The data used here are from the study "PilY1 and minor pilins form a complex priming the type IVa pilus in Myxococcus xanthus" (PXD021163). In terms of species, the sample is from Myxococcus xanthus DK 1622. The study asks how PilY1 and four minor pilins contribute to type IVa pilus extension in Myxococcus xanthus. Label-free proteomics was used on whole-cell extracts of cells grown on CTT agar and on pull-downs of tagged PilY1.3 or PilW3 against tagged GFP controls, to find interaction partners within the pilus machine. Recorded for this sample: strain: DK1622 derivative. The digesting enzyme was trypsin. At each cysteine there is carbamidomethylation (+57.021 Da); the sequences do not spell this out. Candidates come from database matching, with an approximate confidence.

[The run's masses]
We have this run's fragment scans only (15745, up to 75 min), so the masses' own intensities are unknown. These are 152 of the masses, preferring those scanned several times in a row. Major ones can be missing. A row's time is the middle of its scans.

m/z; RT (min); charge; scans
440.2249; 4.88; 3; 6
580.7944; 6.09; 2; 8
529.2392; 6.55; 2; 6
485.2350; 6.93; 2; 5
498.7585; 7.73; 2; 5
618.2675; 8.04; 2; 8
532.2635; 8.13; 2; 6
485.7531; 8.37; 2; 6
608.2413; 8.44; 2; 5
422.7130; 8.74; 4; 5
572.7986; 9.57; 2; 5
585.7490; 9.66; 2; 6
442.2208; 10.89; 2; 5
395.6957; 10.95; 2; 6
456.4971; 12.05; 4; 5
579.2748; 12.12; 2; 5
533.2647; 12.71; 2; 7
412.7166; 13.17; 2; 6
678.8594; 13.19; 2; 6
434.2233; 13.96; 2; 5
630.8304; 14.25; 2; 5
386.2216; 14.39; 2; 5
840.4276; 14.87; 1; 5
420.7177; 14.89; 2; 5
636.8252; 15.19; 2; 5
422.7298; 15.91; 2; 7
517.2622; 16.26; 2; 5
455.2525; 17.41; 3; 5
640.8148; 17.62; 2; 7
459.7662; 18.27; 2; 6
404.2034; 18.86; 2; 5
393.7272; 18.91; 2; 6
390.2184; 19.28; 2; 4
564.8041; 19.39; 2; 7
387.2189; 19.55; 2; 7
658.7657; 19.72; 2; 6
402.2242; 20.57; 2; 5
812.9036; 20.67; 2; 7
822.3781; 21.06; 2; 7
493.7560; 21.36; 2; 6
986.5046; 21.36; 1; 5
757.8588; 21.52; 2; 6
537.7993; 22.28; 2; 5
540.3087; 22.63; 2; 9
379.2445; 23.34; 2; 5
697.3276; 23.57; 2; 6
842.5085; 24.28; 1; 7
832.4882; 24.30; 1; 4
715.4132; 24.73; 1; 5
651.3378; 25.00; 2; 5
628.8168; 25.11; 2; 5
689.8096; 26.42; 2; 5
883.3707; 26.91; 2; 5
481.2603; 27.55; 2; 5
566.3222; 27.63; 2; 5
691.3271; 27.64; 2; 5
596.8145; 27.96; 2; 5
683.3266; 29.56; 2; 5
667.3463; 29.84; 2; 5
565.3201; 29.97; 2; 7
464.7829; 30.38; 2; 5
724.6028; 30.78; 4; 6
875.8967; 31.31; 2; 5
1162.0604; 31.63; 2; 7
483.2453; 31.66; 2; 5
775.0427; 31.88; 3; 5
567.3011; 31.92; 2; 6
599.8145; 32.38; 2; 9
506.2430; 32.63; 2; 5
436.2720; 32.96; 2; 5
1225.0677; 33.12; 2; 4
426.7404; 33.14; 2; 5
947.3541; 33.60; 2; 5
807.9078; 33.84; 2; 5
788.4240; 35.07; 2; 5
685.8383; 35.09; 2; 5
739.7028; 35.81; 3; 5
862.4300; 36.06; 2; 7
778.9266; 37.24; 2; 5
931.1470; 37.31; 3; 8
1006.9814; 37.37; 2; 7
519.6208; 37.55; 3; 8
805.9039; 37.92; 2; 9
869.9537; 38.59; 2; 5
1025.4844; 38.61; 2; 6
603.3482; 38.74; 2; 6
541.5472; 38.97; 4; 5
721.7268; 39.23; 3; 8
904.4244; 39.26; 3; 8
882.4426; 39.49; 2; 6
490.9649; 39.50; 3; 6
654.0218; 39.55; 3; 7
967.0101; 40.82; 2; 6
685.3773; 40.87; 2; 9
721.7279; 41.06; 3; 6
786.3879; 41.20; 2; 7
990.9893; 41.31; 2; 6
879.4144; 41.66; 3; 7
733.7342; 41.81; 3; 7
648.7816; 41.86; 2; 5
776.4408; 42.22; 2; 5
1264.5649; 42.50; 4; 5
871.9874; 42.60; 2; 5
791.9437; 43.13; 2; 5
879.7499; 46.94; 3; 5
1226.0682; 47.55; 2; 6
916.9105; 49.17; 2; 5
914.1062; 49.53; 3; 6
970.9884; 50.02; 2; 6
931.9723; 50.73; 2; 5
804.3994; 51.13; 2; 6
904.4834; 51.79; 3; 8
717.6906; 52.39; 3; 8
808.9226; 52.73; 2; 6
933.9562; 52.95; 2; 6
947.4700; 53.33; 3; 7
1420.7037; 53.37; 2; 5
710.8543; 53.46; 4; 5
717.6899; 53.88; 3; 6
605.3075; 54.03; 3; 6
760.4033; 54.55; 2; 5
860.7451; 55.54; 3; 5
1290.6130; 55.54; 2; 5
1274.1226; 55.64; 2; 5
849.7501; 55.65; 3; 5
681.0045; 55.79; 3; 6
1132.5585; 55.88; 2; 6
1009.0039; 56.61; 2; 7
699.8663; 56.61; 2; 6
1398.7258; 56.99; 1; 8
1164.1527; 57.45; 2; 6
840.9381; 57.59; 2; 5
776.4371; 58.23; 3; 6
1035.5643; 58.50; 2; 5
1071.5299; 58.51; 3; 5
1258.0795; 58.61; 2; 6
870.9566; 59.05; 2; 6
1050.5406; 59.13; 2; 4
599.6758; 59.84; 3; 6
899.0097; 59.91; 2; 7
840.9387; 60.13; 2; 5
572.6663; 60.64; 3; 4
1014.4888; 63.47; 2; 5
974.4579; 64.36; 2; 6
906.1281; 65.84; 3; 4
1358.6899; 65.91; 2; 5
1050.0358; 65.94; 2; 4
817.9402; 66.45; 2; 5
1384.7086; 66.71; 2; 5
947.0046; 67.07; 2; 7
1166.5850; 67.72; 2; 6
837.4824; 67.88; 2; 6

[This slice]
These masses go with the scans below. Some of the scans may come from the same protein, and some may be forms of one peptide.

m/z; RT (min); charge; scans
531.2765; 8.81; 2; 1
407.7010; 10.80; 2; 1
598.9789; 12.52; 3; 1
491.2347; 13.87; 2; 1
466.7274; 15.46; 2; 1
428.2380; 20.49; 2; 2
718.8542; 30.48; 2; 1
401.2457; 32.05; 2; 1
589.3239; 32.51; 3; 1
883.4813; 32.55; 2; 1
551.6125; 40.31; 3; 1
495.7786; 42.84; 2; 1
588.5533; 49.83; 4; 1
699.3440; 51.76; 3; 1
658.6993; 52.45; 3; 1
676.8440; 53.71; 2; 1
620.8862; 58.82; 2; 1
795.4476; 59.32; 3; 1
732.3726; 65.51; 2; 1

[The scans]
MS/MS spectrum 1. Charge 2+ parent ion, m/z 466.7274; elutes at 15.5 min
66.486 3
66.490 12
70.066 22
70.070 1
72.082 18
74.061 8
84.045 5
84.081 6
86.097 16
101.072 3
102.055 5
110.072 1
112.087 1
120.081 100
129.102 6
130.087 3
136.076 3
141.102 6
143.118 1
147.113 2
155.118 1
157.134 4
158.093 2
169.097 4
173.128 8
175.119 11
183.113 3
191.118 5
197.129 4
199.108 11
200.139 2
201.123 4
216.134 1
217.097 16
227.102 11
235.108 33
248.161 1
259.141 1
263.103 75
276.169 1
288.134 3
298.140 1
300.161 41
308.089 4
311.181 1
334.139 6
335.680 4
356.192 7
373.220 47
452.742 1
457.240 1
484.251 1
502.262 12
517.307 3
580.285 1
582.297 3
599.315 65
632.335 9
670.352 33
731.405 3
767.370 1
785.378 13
Sequence: FDAPEPTR
How sure: 0.99
Source protein: Lipoprotein (MXAN_1981, Q1DAV7)
What each peak is: 120.081 (imm F) | 263.103 (b2) | 599.315 (y5) | 373.220 (y3) | 300.161 (y5++) | 235.108 (a2) | 670.352 (y6) | 70.066 (imm P) | 785.378 (y7) | 502.262 (y4) | 175.119 (y1) | 227.102 (PE internal) | 199.108 (PT internal) | 74.061 (imm T) | 356.192 (y3-NH3) | 334.139 (b3) | 141.102 (AP-CO internal) | 84.045 (imm E-H2O) | 102.055 (imm E) | 169.097 (AP internal) | 335.680 (y6++) | 158.093 (y1-NH3) | 484.251 (y4-H2O) | 767.370 (y7-H2O) | 112.087 (imm R-NH3) | 259.141 (y2-NH3) | 276.169 (y2) | 298.140 (APE internal)

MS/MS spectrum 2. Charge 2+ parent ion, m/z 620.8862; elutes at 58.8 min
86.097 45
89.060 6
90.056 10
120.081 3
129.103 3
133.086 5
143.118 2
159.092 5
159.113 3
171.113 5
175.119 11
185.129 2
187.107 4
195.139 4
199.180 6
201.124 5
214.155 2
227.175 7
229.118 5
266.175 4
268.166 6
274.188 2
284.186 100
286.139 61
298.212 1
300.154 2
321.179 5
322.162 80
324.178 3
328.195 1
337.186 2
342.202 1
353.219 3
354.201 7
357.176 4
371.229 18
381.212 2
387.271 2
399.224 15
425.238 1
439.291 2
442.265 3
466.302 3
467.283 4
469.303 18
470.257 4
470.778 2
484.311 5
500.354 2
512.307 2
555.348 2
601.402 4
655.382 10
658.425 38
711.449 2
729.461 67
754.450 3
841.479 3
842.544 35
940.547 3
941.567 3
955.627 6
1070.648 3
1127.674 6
Sequence: LGDLLAGTLLVR
How sure: 0.99
Source protein: RDD family protein (MXAN_3116, Q1D7Q4)
What each peak is: 729.461 (y7) | 286.139 (b3) | 86.097 (imm L/I) | 658.425 (y6) | 842.544 (y8) | 371.229 (a4) | 399.224 (b4) | 175.119 (y1) | 227.175 (LL internal) | 1127.674 (y11) | 199.180 (LL-CO internal) | 955.627 (y9) | 484.311 (a5) | 171.113 (b2) | 201.124 (DL-CO internal) | 229.118 (DL internal) | 601.402 (y5) | 1070.648 (y10) | 185.129 (LA internal) | 500.354 (y4) | 274.188 (y2) | 387.271 (y3) | 143.118 (a2) | 711.449 (y7-H2O) | 381.212 (b4-H2O) | 512.307 (b5) | 298.212 (LLA internal) | 342.202 (DLL internal)

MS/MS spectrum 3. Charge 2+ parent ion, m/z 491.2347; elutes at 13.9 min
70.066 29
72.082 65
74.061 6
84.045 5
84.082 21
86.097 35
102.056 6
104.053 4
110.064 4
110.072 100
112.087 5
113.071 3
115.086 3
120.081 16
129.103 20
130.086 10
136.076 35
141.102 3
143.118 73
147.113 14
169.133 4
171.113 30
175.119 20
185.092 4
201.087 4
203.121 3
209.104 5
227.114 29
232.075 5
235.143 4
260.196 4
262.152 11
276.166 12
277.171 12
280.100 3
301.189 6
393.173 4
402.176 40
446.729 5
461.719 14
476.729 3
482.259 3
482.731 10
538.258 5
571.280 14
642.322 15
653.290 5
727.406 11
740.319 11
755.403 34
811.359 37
Sequence: AVASDFESR
How sure: 0.99
Source protein: LpxI family protein (MXAN_4723, Q1D388)
What each peak is: 143.118 (a2) | 72.082 (imm V) | 811.359 (y7) | 171.113 (b2) | 175.119 (y1) | 120.081 (imm F) | 740.319 (y6) | 262.152 (y2) | 102.056 (imm E) | 84.045 (imm E-H2O) | 653.290 (y5) | 538.258 (y4) | 112.087 (imm R-NH3)

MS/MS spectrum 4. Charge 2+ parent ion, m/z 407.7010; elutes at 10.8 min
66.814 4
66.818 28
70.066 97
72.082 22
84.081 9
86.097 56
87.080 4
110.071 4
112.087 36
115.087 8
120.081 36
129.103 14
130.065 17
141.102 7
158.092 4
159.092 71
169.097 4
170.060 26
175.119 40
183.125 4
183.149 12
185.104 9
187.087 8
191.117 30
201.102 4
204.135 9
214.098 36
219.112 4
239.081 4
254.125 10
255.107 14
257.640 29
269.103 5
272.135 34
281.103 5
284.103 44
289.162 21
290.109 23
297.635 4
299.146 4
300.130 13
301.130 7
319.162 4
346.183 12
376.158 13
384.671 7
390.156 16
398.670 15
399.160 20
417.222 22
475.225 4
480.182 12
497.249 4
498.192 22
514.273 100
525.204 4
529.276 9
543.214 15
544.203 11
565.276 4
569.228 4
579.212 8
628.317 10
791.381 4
Sequence: WNPAGNR
How sure: 0.99
Source protein: Lipoprotein (MXAN_1981, Q1DAV7)
What each peak is: 514.273 (y5) | 70.066 (imm P) | 159.092 (imm W) | 284.103 (b2-NH3) | 175.119 (y1) | 112.087 (imm R-NH3) | 272.135 (y2-NH3) | 257.640 (y5++) | 417.222 (y4) | 289.162 (y2) | 346.183 (y3) | 628.317 (y6) | 301.130 (b2) | 141.102 (PA-CO internal) | 497.249 (y5-NH3) | 169.097 (PA internal) | 158.092 (y1-NH3)

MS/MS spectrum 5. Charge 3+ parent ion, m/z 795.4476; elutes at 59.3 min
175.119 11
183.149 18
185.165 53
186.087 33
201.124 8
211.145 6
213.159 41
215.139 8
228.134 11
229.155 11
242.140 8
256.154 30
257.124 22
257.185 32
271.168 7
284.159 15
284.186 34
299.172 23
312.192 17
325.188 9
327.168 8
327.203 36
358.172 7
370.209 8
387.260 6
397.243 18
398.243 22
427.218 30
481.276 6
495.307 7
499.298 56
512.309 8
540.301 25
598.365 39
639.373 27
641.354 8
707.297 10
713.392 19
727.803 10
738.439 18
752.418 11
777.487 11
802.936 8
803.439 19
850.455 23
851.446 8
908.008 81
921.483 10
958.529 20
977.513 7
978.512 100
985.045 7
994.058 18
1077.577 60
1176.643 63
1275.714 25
Sequence: VLNAATPLTDLVVVGAHDVPVQR
How sure: 0.99
Source protein: Hemagglutinin (MXAN_0411, Q1DF91)
What each peak is: 978.512 (y9) | 908.008 (y17++) | 1176.643 (y11) | 1077.577 (y10) | 499.298 (y4) | 185.165 (a2) | 213.159 (b2) | 598.365 (y5) | 327.203 (b3) | 186.087 (NA internal) | 427.218 (PLTD internal) | 639.373 (PLTDLV internal) | 1275.714 (y12) | 540.301 (PLTDL internal) | 299.172 (LNA internal) | 850.455 (y7) | 398.243 (b4) | 257.124 (NAA internal) | 958.529 (y18++) | 713.392 (y6) | 183.149 (PL-CO internal) | 994.058 (y19++) | 312.192 (TPL internal) | 175.119 (y1) | 228.134 (LN internal) | 752.418 (y14++) | 921.483 (y8) | 325.188 (PVQ internal) | 802.936 (y15++) | 215.139 (LT internal) | 370.209 (LNAA internal) | 985.045 (y19-H2O++) | 358.172 (NAAT internal) | 211.145 (PL internal)

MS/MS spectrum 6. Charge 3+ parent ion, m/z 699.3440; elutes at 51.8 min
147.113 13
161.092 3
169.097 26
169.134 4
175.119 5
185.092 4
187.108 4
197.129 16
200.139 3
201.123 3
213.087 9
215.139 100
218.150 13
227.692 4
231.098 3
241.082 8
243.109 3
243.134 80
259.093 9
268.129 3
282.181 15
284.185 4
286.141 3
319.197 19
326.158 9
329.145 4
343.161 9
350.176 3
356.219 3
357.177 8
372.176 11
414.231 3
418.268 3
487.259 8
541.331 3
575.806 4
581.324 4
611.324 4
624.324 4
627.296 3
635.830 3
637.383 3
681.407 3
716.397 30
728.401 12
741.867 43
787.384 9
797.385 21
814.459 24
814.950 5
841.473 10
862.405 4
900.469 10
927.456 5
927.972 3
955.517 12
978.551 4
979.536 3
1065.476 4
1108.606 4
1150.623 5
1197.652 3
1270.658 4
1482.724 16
Sequence: LELEEPDYEHIFYVTAK
How sure: 0.99
Source protein: Glu/Leu/Phe/Val dehydrogenase family protein (MXAN_4327, Q1D4C2)
What each peak is: 215.139 (a2) | 243.134 (b2) | 741.867 (y12++) | 797.385 (y13-H2O++) | 319.197 (y3) | 1482.724 (y12) | 147.113 (y1) | 218.150 (y2) | 728.401 (y6) | 372.176 (ELE internal) | 841.473 (y7) | 213.087 (PD internal) | 259.093 (EE internal) | 241.082 (EE-H2O internal) | 927.456 (y15++) | 1270.658 (y10) | 581.324 (y5) | 978.551 (y8) | 185.092 (PD-CO internal) | 862.405 (y14-NH3++) | 418.268 (y4) | 356.219 (b3) | 635.830 (y10++) | 200.139 (y2-H2O) | 201.123 (y2-NH3) | 231.098 (EE-CO internal)

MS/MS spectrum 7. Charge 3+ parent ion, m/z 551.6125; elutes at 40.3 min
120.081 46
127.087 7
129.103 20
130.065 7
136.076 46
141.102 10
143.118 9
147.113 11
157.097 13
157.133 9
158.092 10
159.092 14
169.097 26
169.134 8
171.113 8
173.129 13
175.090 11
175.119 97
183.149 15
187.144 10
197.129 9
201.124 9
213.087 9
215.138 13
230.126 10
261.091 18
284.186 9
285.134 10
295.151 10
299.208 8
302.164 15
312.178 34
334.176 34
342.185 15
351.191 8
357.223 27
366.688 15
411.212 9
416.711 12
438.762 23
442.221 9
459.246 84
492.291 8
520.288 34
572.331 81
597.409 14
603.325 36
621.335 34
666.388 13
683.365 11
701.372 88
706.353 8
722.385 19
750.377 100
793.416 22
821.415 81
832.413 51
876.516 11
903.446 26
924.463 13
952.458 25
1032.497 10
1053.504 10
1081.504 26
Sequence: RTVYTEAMEIFHR
How sure: 0.99
Source protein: Glu/Leu/Phe/Val dehydrogenase family protein (MXAN_4327, Q1D4C2)
What each peak is: 750.377 (b6) | 175.119 (y1) | 701.372 (y5) | 459.246 (y3) | 572.331 (y4) | 821.415 (b7) | 832.413 (y6) | 136.076 (imm Y) | 120.081 (imm F) | 603.325 (b5-H2O) | 520.288 (b4) | 312.178 (y2) | 621.335 (b5) | 357.223 (b3) | 903.446 (y7) | 1081.504 (b9) | 952.458 (b8) | 793.416 (a7) | 722.385 (a6) | 261.091 (ME internal) | 302.164 (b5-H2O++) | 342.185 (y5-H2O++) | 366.688 (b6-H2O++) | 173.129 (TV-CO internal) | 924.463 (a8) | 416.711 (y6++) | 683.365 (y5-H2O) | 285.134 (FH internal) | 1053.504 (a9) | 295.151 (y2-NH3) | 1032.497 (y8) | 230.126 (y3++) | 158.092 (y1-NH3) | 442.221 (y3-NH3) | 201.124 (TV internal) | 411.212 (b7++) | 351.191 (y5++) | 492.291 (a4)

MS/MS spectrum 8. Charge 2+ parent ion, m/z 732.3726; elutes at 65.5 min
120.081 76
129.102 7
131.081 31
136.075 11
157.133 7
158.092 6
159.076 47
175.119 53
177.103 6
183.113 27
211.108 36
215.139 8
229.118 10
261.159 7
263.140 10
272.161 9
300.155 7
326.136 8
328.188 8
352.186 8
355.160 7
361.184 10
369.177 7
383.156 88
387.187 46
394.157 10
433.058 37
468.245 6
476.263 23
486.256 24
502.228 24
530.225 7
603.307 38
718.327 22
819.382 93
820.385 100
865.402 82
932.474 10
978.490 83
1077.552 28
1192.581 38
Sequence: SALDVIFDLEADR
How sure: 0.99
Source protein: Peptidase, M16 (Pitrilysin) family (MXAN_0791, Q1DE69)
What each peak is: 978.490 (y8) | 865.402 (y7) | 120.081 (imm F) | 175.119 (y1) | 159.076 (b2) | 387.187 (b4) | 603.307 (y5) | 1192.581 (y10) | 131.081 (a2) | 1077.552 (y9) | 486.256 (b5) | 718.327 (y6) | 229.118 (LD internal) | 361.184 (y3) | 272.161 (b3) | 328.188 (LDV internal) | 369.177 (b4-H2O) | 261.159 (IF internal) | 300.155 (ALD internal) | 158.092 (y1-NH3) | 468.245 (b5-H2O)

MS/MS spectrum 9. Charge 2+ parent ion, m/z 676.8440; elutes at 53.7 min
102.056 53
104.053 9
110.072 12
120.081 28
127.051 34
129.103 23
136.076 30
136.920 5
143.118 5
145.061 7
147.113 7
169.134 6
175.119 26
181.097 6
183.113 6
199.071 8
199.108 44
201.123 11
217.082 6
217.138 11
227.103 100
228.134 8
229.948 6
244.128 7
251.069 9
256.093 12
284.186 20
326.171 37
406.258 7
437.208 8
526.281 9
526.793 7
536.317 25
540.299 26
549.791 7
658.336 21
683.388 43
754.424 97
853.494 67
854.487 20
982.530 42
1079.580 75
Sequence: GSEPEVAFFTLR
How sure: 0.99
Source protein: Ser/Thr protein phosphatase family protein (MXAN_6972, Q1CWY6)
What each peak is: 227.103 (EP internal) | 754.424 (y6) | 1079.580 (y9) | 853.494 (y7) | 102.056 (imm E) | 199.108 (EP-CO internal) | 683.388 (y5) | 982.530 (y8) | 326.171 (PEV internal) | 127.051 (b2-H2O) | 120.081 (imm F) | 540.299 (y9++) | 175.119 (y1) | 536.317 (y4) | 256.093 (b3-H2O) | 199.071 (SE-H2O internal) | 145.061 (b2) | 217.082 (SE internal)

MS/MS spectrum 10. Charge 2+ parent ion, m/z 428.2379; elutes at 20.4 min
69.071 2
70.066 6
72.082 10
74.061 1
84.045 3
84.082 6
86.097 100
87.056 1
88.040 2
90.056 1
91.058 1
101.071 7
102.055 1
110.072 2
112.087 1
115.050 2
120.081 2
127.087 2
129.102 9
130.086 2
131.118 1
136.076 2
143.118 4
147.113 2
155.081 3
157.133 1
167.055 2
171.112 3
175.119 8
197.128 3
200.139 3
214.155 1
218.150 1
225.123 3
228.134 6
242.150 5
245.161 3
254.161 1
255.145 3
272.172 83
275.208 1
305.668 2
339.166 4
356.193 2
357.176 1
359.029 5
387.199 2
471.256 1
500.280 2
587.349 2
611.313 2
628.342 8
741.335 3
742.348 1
Sequence: GGIQIDPR
How sure: 0.99
Source protein: Glu/Leu/Phe/Val dehydrogenase family protein (MXAN_4327, Q1D4C2)
What each peak is: 86.097 (imm L/I) | 272.172 (y2) | 628.342 (y5) | 175.119 (y1) | 101.071 (imm Q) | 228.134 (b3) | 70.066 (imm P) | 242.150 (IQ internal) | 339.166 (b4-NH3) | 143.118 (GI-CO internal) | 200.139 (a3) | 84.045 (imm Q-NH3) | 171.112 (GI internal) | 255.145 (y2-NH3) | 500.280 (y4) | 611.313 (y5-NH3) | 115.050 (b2) | 387.199 (y3) | 305.668 (y5-H2O++) | 88.040 (imm D) | 356.193 (b4) | 214.155 (IQ-CO internal) | 254.161 (y2-H2O) | 112.087 (imm R-NH3) | 87.056 (a2) | 357.176 (QID internal)

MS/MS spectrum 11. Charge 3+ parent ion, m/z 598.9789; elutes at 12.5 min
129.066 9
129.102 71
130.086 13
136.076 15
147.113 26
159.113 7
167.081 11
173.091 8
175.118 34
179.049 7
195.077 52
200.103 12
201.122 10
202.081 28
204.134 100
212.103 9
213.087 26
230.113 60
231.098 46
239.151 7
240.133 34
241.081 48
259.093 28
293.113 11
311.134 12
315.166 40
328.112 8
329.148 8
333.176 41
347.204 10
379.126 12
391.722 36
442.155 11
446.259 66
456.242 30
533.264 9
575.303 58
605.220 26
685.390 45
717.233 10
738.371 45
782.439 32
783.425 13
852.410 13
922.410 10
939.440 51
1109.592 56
Sequence: KDVDGVFLSKMELEGK
How sure: 0.90
What each peak is: 204.134 (y2) | 129.102 (y1-H2O) | 446.259 (y4) | 575.303 (y5) | 333.176 (y3) | 315.166 (y3-H2O) | 147.113 (y1) | 130.086 (y1-NH3)

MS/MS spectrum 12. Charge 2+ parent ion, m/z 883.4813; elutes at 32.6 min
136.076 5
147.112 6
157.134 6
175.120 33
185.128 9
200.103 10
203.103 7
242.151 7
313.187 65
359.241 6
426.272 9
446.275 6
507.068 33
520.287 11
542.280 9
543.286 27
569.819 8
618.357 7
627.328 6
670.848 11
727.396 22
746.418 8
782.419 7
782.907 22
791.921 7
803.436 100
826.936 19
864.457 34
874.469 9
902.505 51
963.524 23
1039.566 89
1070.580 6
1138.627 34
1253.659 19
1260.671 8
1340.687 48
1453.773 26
Sequence: IAQLSDVHVGQATSALR
How sure: 0.99
Source protein: Ser/Thr protein phosphatase family protein (MXAN_6972, Q1CWY6)
What each peak is: 803.436 (y8) | 1039.566 (y10) | 313.187 (b3) | 902.505 (y9) | 1340.687 (y13) | 864.457 (b8) | 1138.627 (y11) | 175.120 (y1) | 1453.773 (y14) | 963.524 (b9) | 727.396 (b7) | 782.907 (y15-NH3++) | 826.936 (y16++) | 1253.659 (y12) | 520.287 (y10++) | 670.848 (y13++) | 200.103 (AQ internal) | 874.469 (precursor-H2O++) | 185.128 (b2) | 426.272 (b4) | 746.418 (y7) | 569.819 (y11++) | 618.357 (y6) | 782.419 (y15-H2O++) | 242.151 (QL internal) | 627.328 (y12++) | 157.134 (a2) | 359.241 (y3) | 446.275 (y4)

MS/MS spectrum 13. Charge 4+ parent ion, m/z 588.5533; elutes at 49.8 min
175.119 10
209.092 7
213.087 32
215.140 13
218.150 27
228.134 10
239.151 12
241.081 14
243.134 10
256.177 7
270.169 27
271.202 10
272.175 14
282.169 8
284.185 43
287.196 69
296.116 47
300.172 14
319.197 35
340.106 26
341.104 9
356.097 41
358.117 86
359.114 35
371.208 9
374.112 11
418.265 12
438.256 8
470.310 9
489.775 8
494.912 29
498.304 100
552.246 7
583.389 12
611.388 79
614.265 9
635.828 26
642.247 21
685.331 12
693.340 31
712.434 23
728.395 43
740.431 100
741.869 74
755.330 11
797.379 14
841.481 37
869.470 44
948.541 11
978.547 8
Compared with scan 6, this peptide measures about 255.17 Da heavier. Shared peaks include that scan's y2, y3, y4, y6, y7, y8, y10++ and y12++. Moved by the same mass: that scan's b2 to 498.304 (b4 here), b3 to 611.388 (b5 here).
Sequence: VRLELEEPDYEHIFYVTAK
How sure: 0.99
Source protein: Glu/Leu/Phe/Val dehydrogenase family protein (MXAN_4327, Q1D4C2)
What each peak is: 740.431 (b6) | 498.304 (b4) | 611.388 (b5) | 741.869 (y12++) | 869.470 (b7) | 728.395 (y6) | 841.481 (y7) | 319.197 (y3) | 213.087 (PD internal) | 693.340 (y11++) | 494.912 (y12+++) | 218.150 (y2) | 635.828 (y10++) | 712.434 (a6) | 642.247 (PDYEH internal) | 797.379 (y13-H2O++) | 215.140 (LE-CO internal) | 418.265 (y4) | 239.151 (b2-NH3) | 583.389 (a5) | 755.330 (PDYEHI internal) | 243.134 (LE internal) | 470.310 (a4) | 978.547 (y8) | 489.775 (y8++) | 256.177 (b2)

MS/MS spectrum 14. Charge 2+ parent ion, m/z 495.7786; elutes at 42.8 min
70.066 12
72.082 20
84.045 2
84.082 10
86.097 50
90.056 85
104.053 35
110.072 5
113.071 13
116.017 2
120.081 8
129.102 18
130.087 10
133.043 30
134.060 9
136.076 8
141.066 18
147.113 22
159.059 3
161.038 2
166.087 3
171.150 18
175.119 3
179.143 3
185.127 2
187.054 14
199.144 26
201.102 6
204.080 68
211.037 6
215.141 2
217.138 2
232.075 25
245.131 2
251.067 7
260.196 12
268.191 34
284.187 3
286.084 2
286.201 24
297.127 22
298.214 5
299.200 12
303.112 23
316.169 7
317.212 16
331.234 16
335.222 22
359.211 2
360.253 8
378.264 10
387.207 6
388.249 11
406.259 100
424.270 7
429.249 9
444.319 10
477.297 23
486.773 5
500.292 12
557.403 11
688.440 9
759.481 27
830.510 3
Sequence: CAAMILALK
How sure: 0.99
Source protein: Glu/Leu/Phe/Val dehydrogenase family protein (MXAN_4327, Q1D4C2)
What each peak is: 204.080 (a2) | 86.097 (imm L/I) | 104.053 (imm M) | 133.043 (a1) | 759.481 (y7) | 232.075 (b2) | 303.112 (b3) | 147.113 (y1) | 129.102 (y1-H2O) | 331.234 (y3) | 260.196 (y2) | 557.403 (y5) | 444.319 (y4) | 84.082 (imm K-NH3) | 130.087 (y1-NH3) | 688.440 (y6) | 316.169 (AMI internal) | 387.207 (AAMI internal) | 486.773 (precursor-H2O++) | 298.214 (ILA internal) | 830.510 (y8)

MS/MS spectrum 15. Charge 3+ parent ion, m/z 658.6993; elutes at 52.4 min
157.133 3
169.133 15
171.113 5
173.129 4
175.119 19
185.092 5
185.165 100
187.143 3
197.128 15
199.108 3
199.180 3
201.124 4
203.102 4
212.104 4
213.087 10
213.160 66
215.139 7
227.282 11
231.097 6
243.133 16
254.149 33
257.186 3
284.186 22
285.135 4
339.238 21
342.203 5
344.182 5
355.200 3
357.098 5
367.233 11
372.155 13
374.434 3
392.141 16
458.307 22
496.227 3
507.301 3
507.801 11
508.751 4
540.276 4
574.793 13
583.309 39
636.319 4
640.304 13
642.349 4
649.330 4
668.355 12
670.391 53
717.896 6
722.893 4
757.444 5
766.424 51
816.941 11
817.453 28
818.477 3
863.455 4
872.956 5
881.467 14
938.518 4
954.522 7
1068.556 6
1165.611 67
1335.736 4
Sequence: VLETPVGLPNHFPDVIAR
How sure: 0.99
Source protein: Pyruvate kinase (pyk, Q1CYU9)
What each peak is: 185.165 (a2) | 1165.611 (y10) | 213.160 (b2) | 670.391 (y6) | 766.424 (y14++) | 583.309 (y10++) | 254.149 (PVG internal) | 817.453 (y7) | 458.307 (y4) | 175.119 (y1) | 243.133 (LE internal) | 197.128 (PV internal) | 169.133 (PV-CO internal) | 881.467 (y16++) | 574.793 (y10-NH3++) | 668.355 (y12++) | 816.941 (y15++) | 367.233 (PVGL internal) | 213.087 (PD internal) | 954.522 (y8) | 215.139 (LE-CO internal) | 231.097 (ET internal) | 1068.556 (y9) | 717.896 (y13++) | 344.182 (LET internal) | 872.956 (y16-NH3++) | 342.203 (b3) | 185.092 (PD-CO internal) | 171.113 (GL internal) | 212.104 (PN internal) | 203.102 (ET-CO internal) | 285.135 (HF internal) | 355.200 (TPVG internal) | 496.227 (PNHF internal) | 199.108 (TP internal)

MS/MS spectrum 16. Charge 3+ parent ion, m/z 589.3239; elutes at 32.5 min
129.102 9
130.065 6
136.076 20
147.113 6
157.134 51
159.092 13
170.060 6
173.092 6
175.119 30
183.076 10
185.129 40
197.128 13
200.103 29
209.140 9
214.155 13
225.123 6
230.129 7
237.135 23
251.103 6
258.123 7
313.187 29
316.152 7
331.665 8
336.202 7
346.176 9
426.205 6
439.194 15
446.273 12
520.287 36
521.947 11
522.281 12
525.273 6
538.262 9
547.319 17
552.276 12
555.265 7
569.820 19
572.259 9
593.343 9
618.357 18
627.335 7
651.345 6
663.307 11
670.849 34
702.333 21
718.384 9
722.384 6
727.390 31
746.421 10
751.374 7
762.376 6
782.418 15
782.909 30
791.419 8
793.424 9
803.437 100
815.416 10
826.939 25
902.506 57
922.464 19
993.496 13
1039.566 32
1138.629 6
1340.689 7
Same neutral mass as scan 12, at another charge and at about the same time. Recurring here: that scan's y10, y10++, y11, y11++, y12++, y13, y13++ and y16++.
Sequence: IAQLSDVHVGQATSALR
How sure: 0.99
Source protein: Ser/Thr protein phosphatase family protein (MXAN_6972, Q1CWY6)
What each peak is: 803.437 (y8) | 902.506 (y9) | 157.134 (a2) | 185.129 (b2) | 520.287 (y10++) | 670.849 (y13++) | 1039.566 (y10) | 782.909 (y15-NH3++) | 175.119 (y1) | 200.103 (AQ internal) | 313.187 (b3) | 826.939 (y16++) | 237.135 (VH internal) | 569.820 (y11++) | 618.357 (y6) | 547.319 (y5) | 782.418 (y15-H2O++) | 439.194 (SDVH internal) | 446.273 (y4) | 746.421 (y7) | 209.140 (VH-CO internal) | 718.384 (y14-H2O++) | 791.419 (y15++) | 1340.689 (y13) | 316.152 (LSD internal) | 336.202 (VHV internal) | 627.335 (y12++) | 173.092 (AT internal) | 1138.629 (y11)

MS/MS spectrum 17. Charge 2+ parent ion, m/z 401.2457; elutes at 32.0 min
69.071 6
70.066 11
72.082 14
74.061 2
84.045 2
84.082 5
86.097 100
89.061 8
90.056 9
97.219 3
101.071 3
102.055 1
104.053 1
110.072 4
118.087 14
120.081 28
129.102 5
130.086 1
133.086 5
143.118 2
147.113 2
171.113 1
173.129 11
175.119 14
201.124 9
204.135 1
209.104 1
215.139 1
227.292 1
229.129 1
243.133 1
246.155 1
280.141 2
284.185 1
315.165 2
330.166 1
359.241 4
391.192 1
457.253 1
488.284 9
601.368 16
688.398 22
Sequence: ISLELAR
How sure: 0.99
Source protein: Thioesterase domain protein (MXAN_3486, Q1D6P2)
What each peak is: 86.097 (imm L/I) | 688.398 (y6) | 601.368 (y5) | 175.119 (y1) | 173.129 (a2) | 201.124 (b2) | 488.284 (y4) | 359.241 (y3) | 84.045 (imm E-H2O) | 243.133 (LE internal) | 330.166 (SLE internal) | 229.129 (y2-NH3) | 246.155 (y2) | 102.055 (imm E) | 215.139 (LE-CO internal)

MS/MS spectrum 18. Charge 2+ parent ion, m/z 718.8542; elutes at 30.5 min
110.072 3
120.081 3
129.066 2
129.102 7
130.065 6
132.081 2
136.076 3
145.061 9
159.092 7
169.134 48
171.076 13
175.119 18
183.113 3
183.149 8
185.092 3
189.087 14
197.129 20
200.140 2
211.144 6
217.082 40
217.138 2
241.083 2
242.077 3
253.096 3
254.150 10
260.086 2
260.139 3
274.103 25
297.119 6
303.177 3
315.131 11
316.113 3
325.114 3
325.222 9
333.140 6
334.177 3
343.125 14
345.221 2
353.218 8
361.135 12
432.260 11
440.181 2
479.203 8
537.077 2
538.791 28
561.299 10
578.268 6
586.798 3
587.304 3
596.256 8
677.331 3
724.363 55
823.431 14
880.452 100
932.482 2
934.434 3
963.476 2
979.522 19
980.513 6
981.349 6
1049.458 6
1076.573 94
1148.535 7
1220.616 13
Sequence: TDGSPVGVYESAVR
How sure: 0.99
Source protein: RDD family protein (MXAN_3116, Q1D7Q4)
What each peak is: 880.452 (y8) | 1076.573 (y10) | 724.363 (y6) | 169.134 (PV-CO internal) | 217.082 (b2) | 538.791 (y10++) | 274.103 (b3) | 197.129 (PV internal) | 979.522 (y9) | 175.119 (y1) | 823.431 (y7) | 343.125 (b4-H2O) | 189.087 (a2) | 1220.616 (y12) | 361.135 (b4) | 432.260 (y4) | 254.150 (PVG internal) | 561.299 (y5) | 145.061 (GS internal) | 353.218 (PVGV internal) | 333.140 (a4) | 242.077 (DGS-H2O internal) | 136.076 (imm Y) | 185.092 (SP internal) | 440.181 (b5-H2O) | 260.086 (DGS internal) | 345.221 (y3)

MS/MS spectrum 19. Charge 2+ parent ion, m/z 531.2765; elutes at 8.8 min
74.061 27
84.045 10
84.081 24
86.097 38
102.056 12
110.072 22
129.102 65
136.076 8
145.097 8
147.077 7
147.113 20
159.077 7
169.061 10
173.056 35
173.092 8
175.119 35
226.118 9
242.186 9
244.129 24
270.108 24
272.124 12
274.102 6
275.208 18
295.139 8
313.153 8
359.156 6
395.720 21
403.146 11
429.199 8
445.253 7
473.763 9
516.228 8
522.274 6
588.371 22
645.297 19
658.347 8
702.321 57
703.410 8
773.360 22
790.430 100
Sequence: DGVSDAELKK
How sure: 0.99
Source protein: Peptidase, M16 (Pitrilysin) family (MXAN_0791, Q1DE69)
What each peak is: 790.430 (y7) | 129.102 (y1-H2O) | 86.097 (imm L/I) | 173.056 (b2) | 84.081 (imm K-NH3) | 244.129 (a3) | 588.371 (y5) | 395.720 (y7++) | 147.113 (y1) | 275.208 (y2) | 102.056 (imm E) | 272.124 (b3) | 403.146 (SDAE internal) | 84.045 (imm E-H2O) | 473.763 (y9++) | 242.186 (LK internal) | 429.199 (DAEL internal) | 445.253 (y8++) | 274.102 (SDA internal) | 522.274 (precursor-H2O++) | 359.156 (b4)

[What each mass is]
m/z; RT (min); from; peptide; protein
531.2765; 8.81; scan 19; DGVSDAELKK; Peptidase, M16 (Pitrilysin) family (Q1DE69)
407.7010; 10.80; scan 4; WNPAGNR; Lipoprotein (Q1DAV7)
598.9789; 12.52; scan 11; KDVDGVFLSKMELEGK; -
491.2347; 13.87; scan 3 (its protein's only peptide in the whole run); AVASDFESR; LpxI family protein (Q1D388) (rests on one peptide)
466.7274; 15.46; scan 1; FDAPEPTR; Lipoprotein (Q1DAV7)
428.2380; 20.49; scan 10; GGIQIDPR; Glu/Leu/Phe/Val dehydrogenase family protein (Q1D4C2)
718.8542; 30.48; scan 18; TDGSPVGVYESAVR; RDD family protein (Q1D7Q4)
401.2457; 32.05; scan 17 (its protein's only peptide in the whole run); ISLELAR; Thioesterase domain protein (Q1D6P2) (rests on one peptide)
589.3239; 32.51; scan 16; IAQLSDVHVGQATSALR; Ser/Thr protein phosphatase family protein (Q1CWY6)
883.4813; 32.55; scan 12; IAQLSDVHVGQATSALR; Ser/Thr protein phosphatase family protein (Q1CWY6)
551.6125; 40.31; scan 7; RTVYTEAMEIFHR; Glu/Leu/Phe/Val dehydrogenase family protein (Q1D4C2)
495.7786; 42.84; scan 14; CAAMILALK; Glu/Leu/Phe/Val dehydrogenase family protein (Q1D4C2)
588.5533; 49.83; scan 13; VRLELEEPDYEHIFYVTAK; Glu/Leu/Phe/Val dehydrogenase family protein (Q1D4C2)
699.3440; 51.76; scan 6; LELEEPDYEHIFYVTAK; Glu/Leu/Phe/Val dehydrogenase family protein (Q1D4C2)
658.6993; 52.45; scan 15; VLETPVGLPNHFPDVIAR; pyk
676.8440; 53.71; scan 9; GSEPEVAFFTLR; Ser/Thr protein phosphatase family protein (Q1CWY6)
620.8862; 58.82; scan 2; LGDLLAGTLLVR; RDD family protein (Q1D7Q4)
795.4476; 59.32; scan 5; VLNAATPLTDLVVVGAHDVPVQR; Hemagglutinin (Q1DF91)
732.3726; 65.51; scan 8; SALDVIFDLEADR; Peptidase, M16 (Pitrilysin) family (Q1DE69)

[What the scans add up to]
- Scans 1 and 4: 2 peptides of Lipoprotein (MXAN_1981, Q1DAV7). These scans cover residues 156-163 and 176-182 of its 497 residues.
- Scans 2 and 18: 2 peptides of RDD family protein (MXAN_3116, Q1D7Q4). These scans cover residues 124-137 and 166-177 of its 269 residues.
- Scans 6, 7, 10, 13 and 14: 5 peptides of Glu/Leu/Phe/Val dehydrogenase family protein (MXAN_4327, Q1D4C2). These scans cover residues 10-22, 33-51, 178-185 and 488-496 of its 509 residues.
- Scans 8 and 19: 2 peptides of Peptidase, M16 (Pitrilysin) family (MXAN_0791, Q1DE69). These scans cover residues 151-163 and 388-397 of its 484 residues.
- Scans 9, 12 and 16: 2 peptides of Ser/Thr protein phosphatase family protein (MXAN_6972, Q1CWY6). These scans cover residues 74-90 and 282-293 of its 300 residues.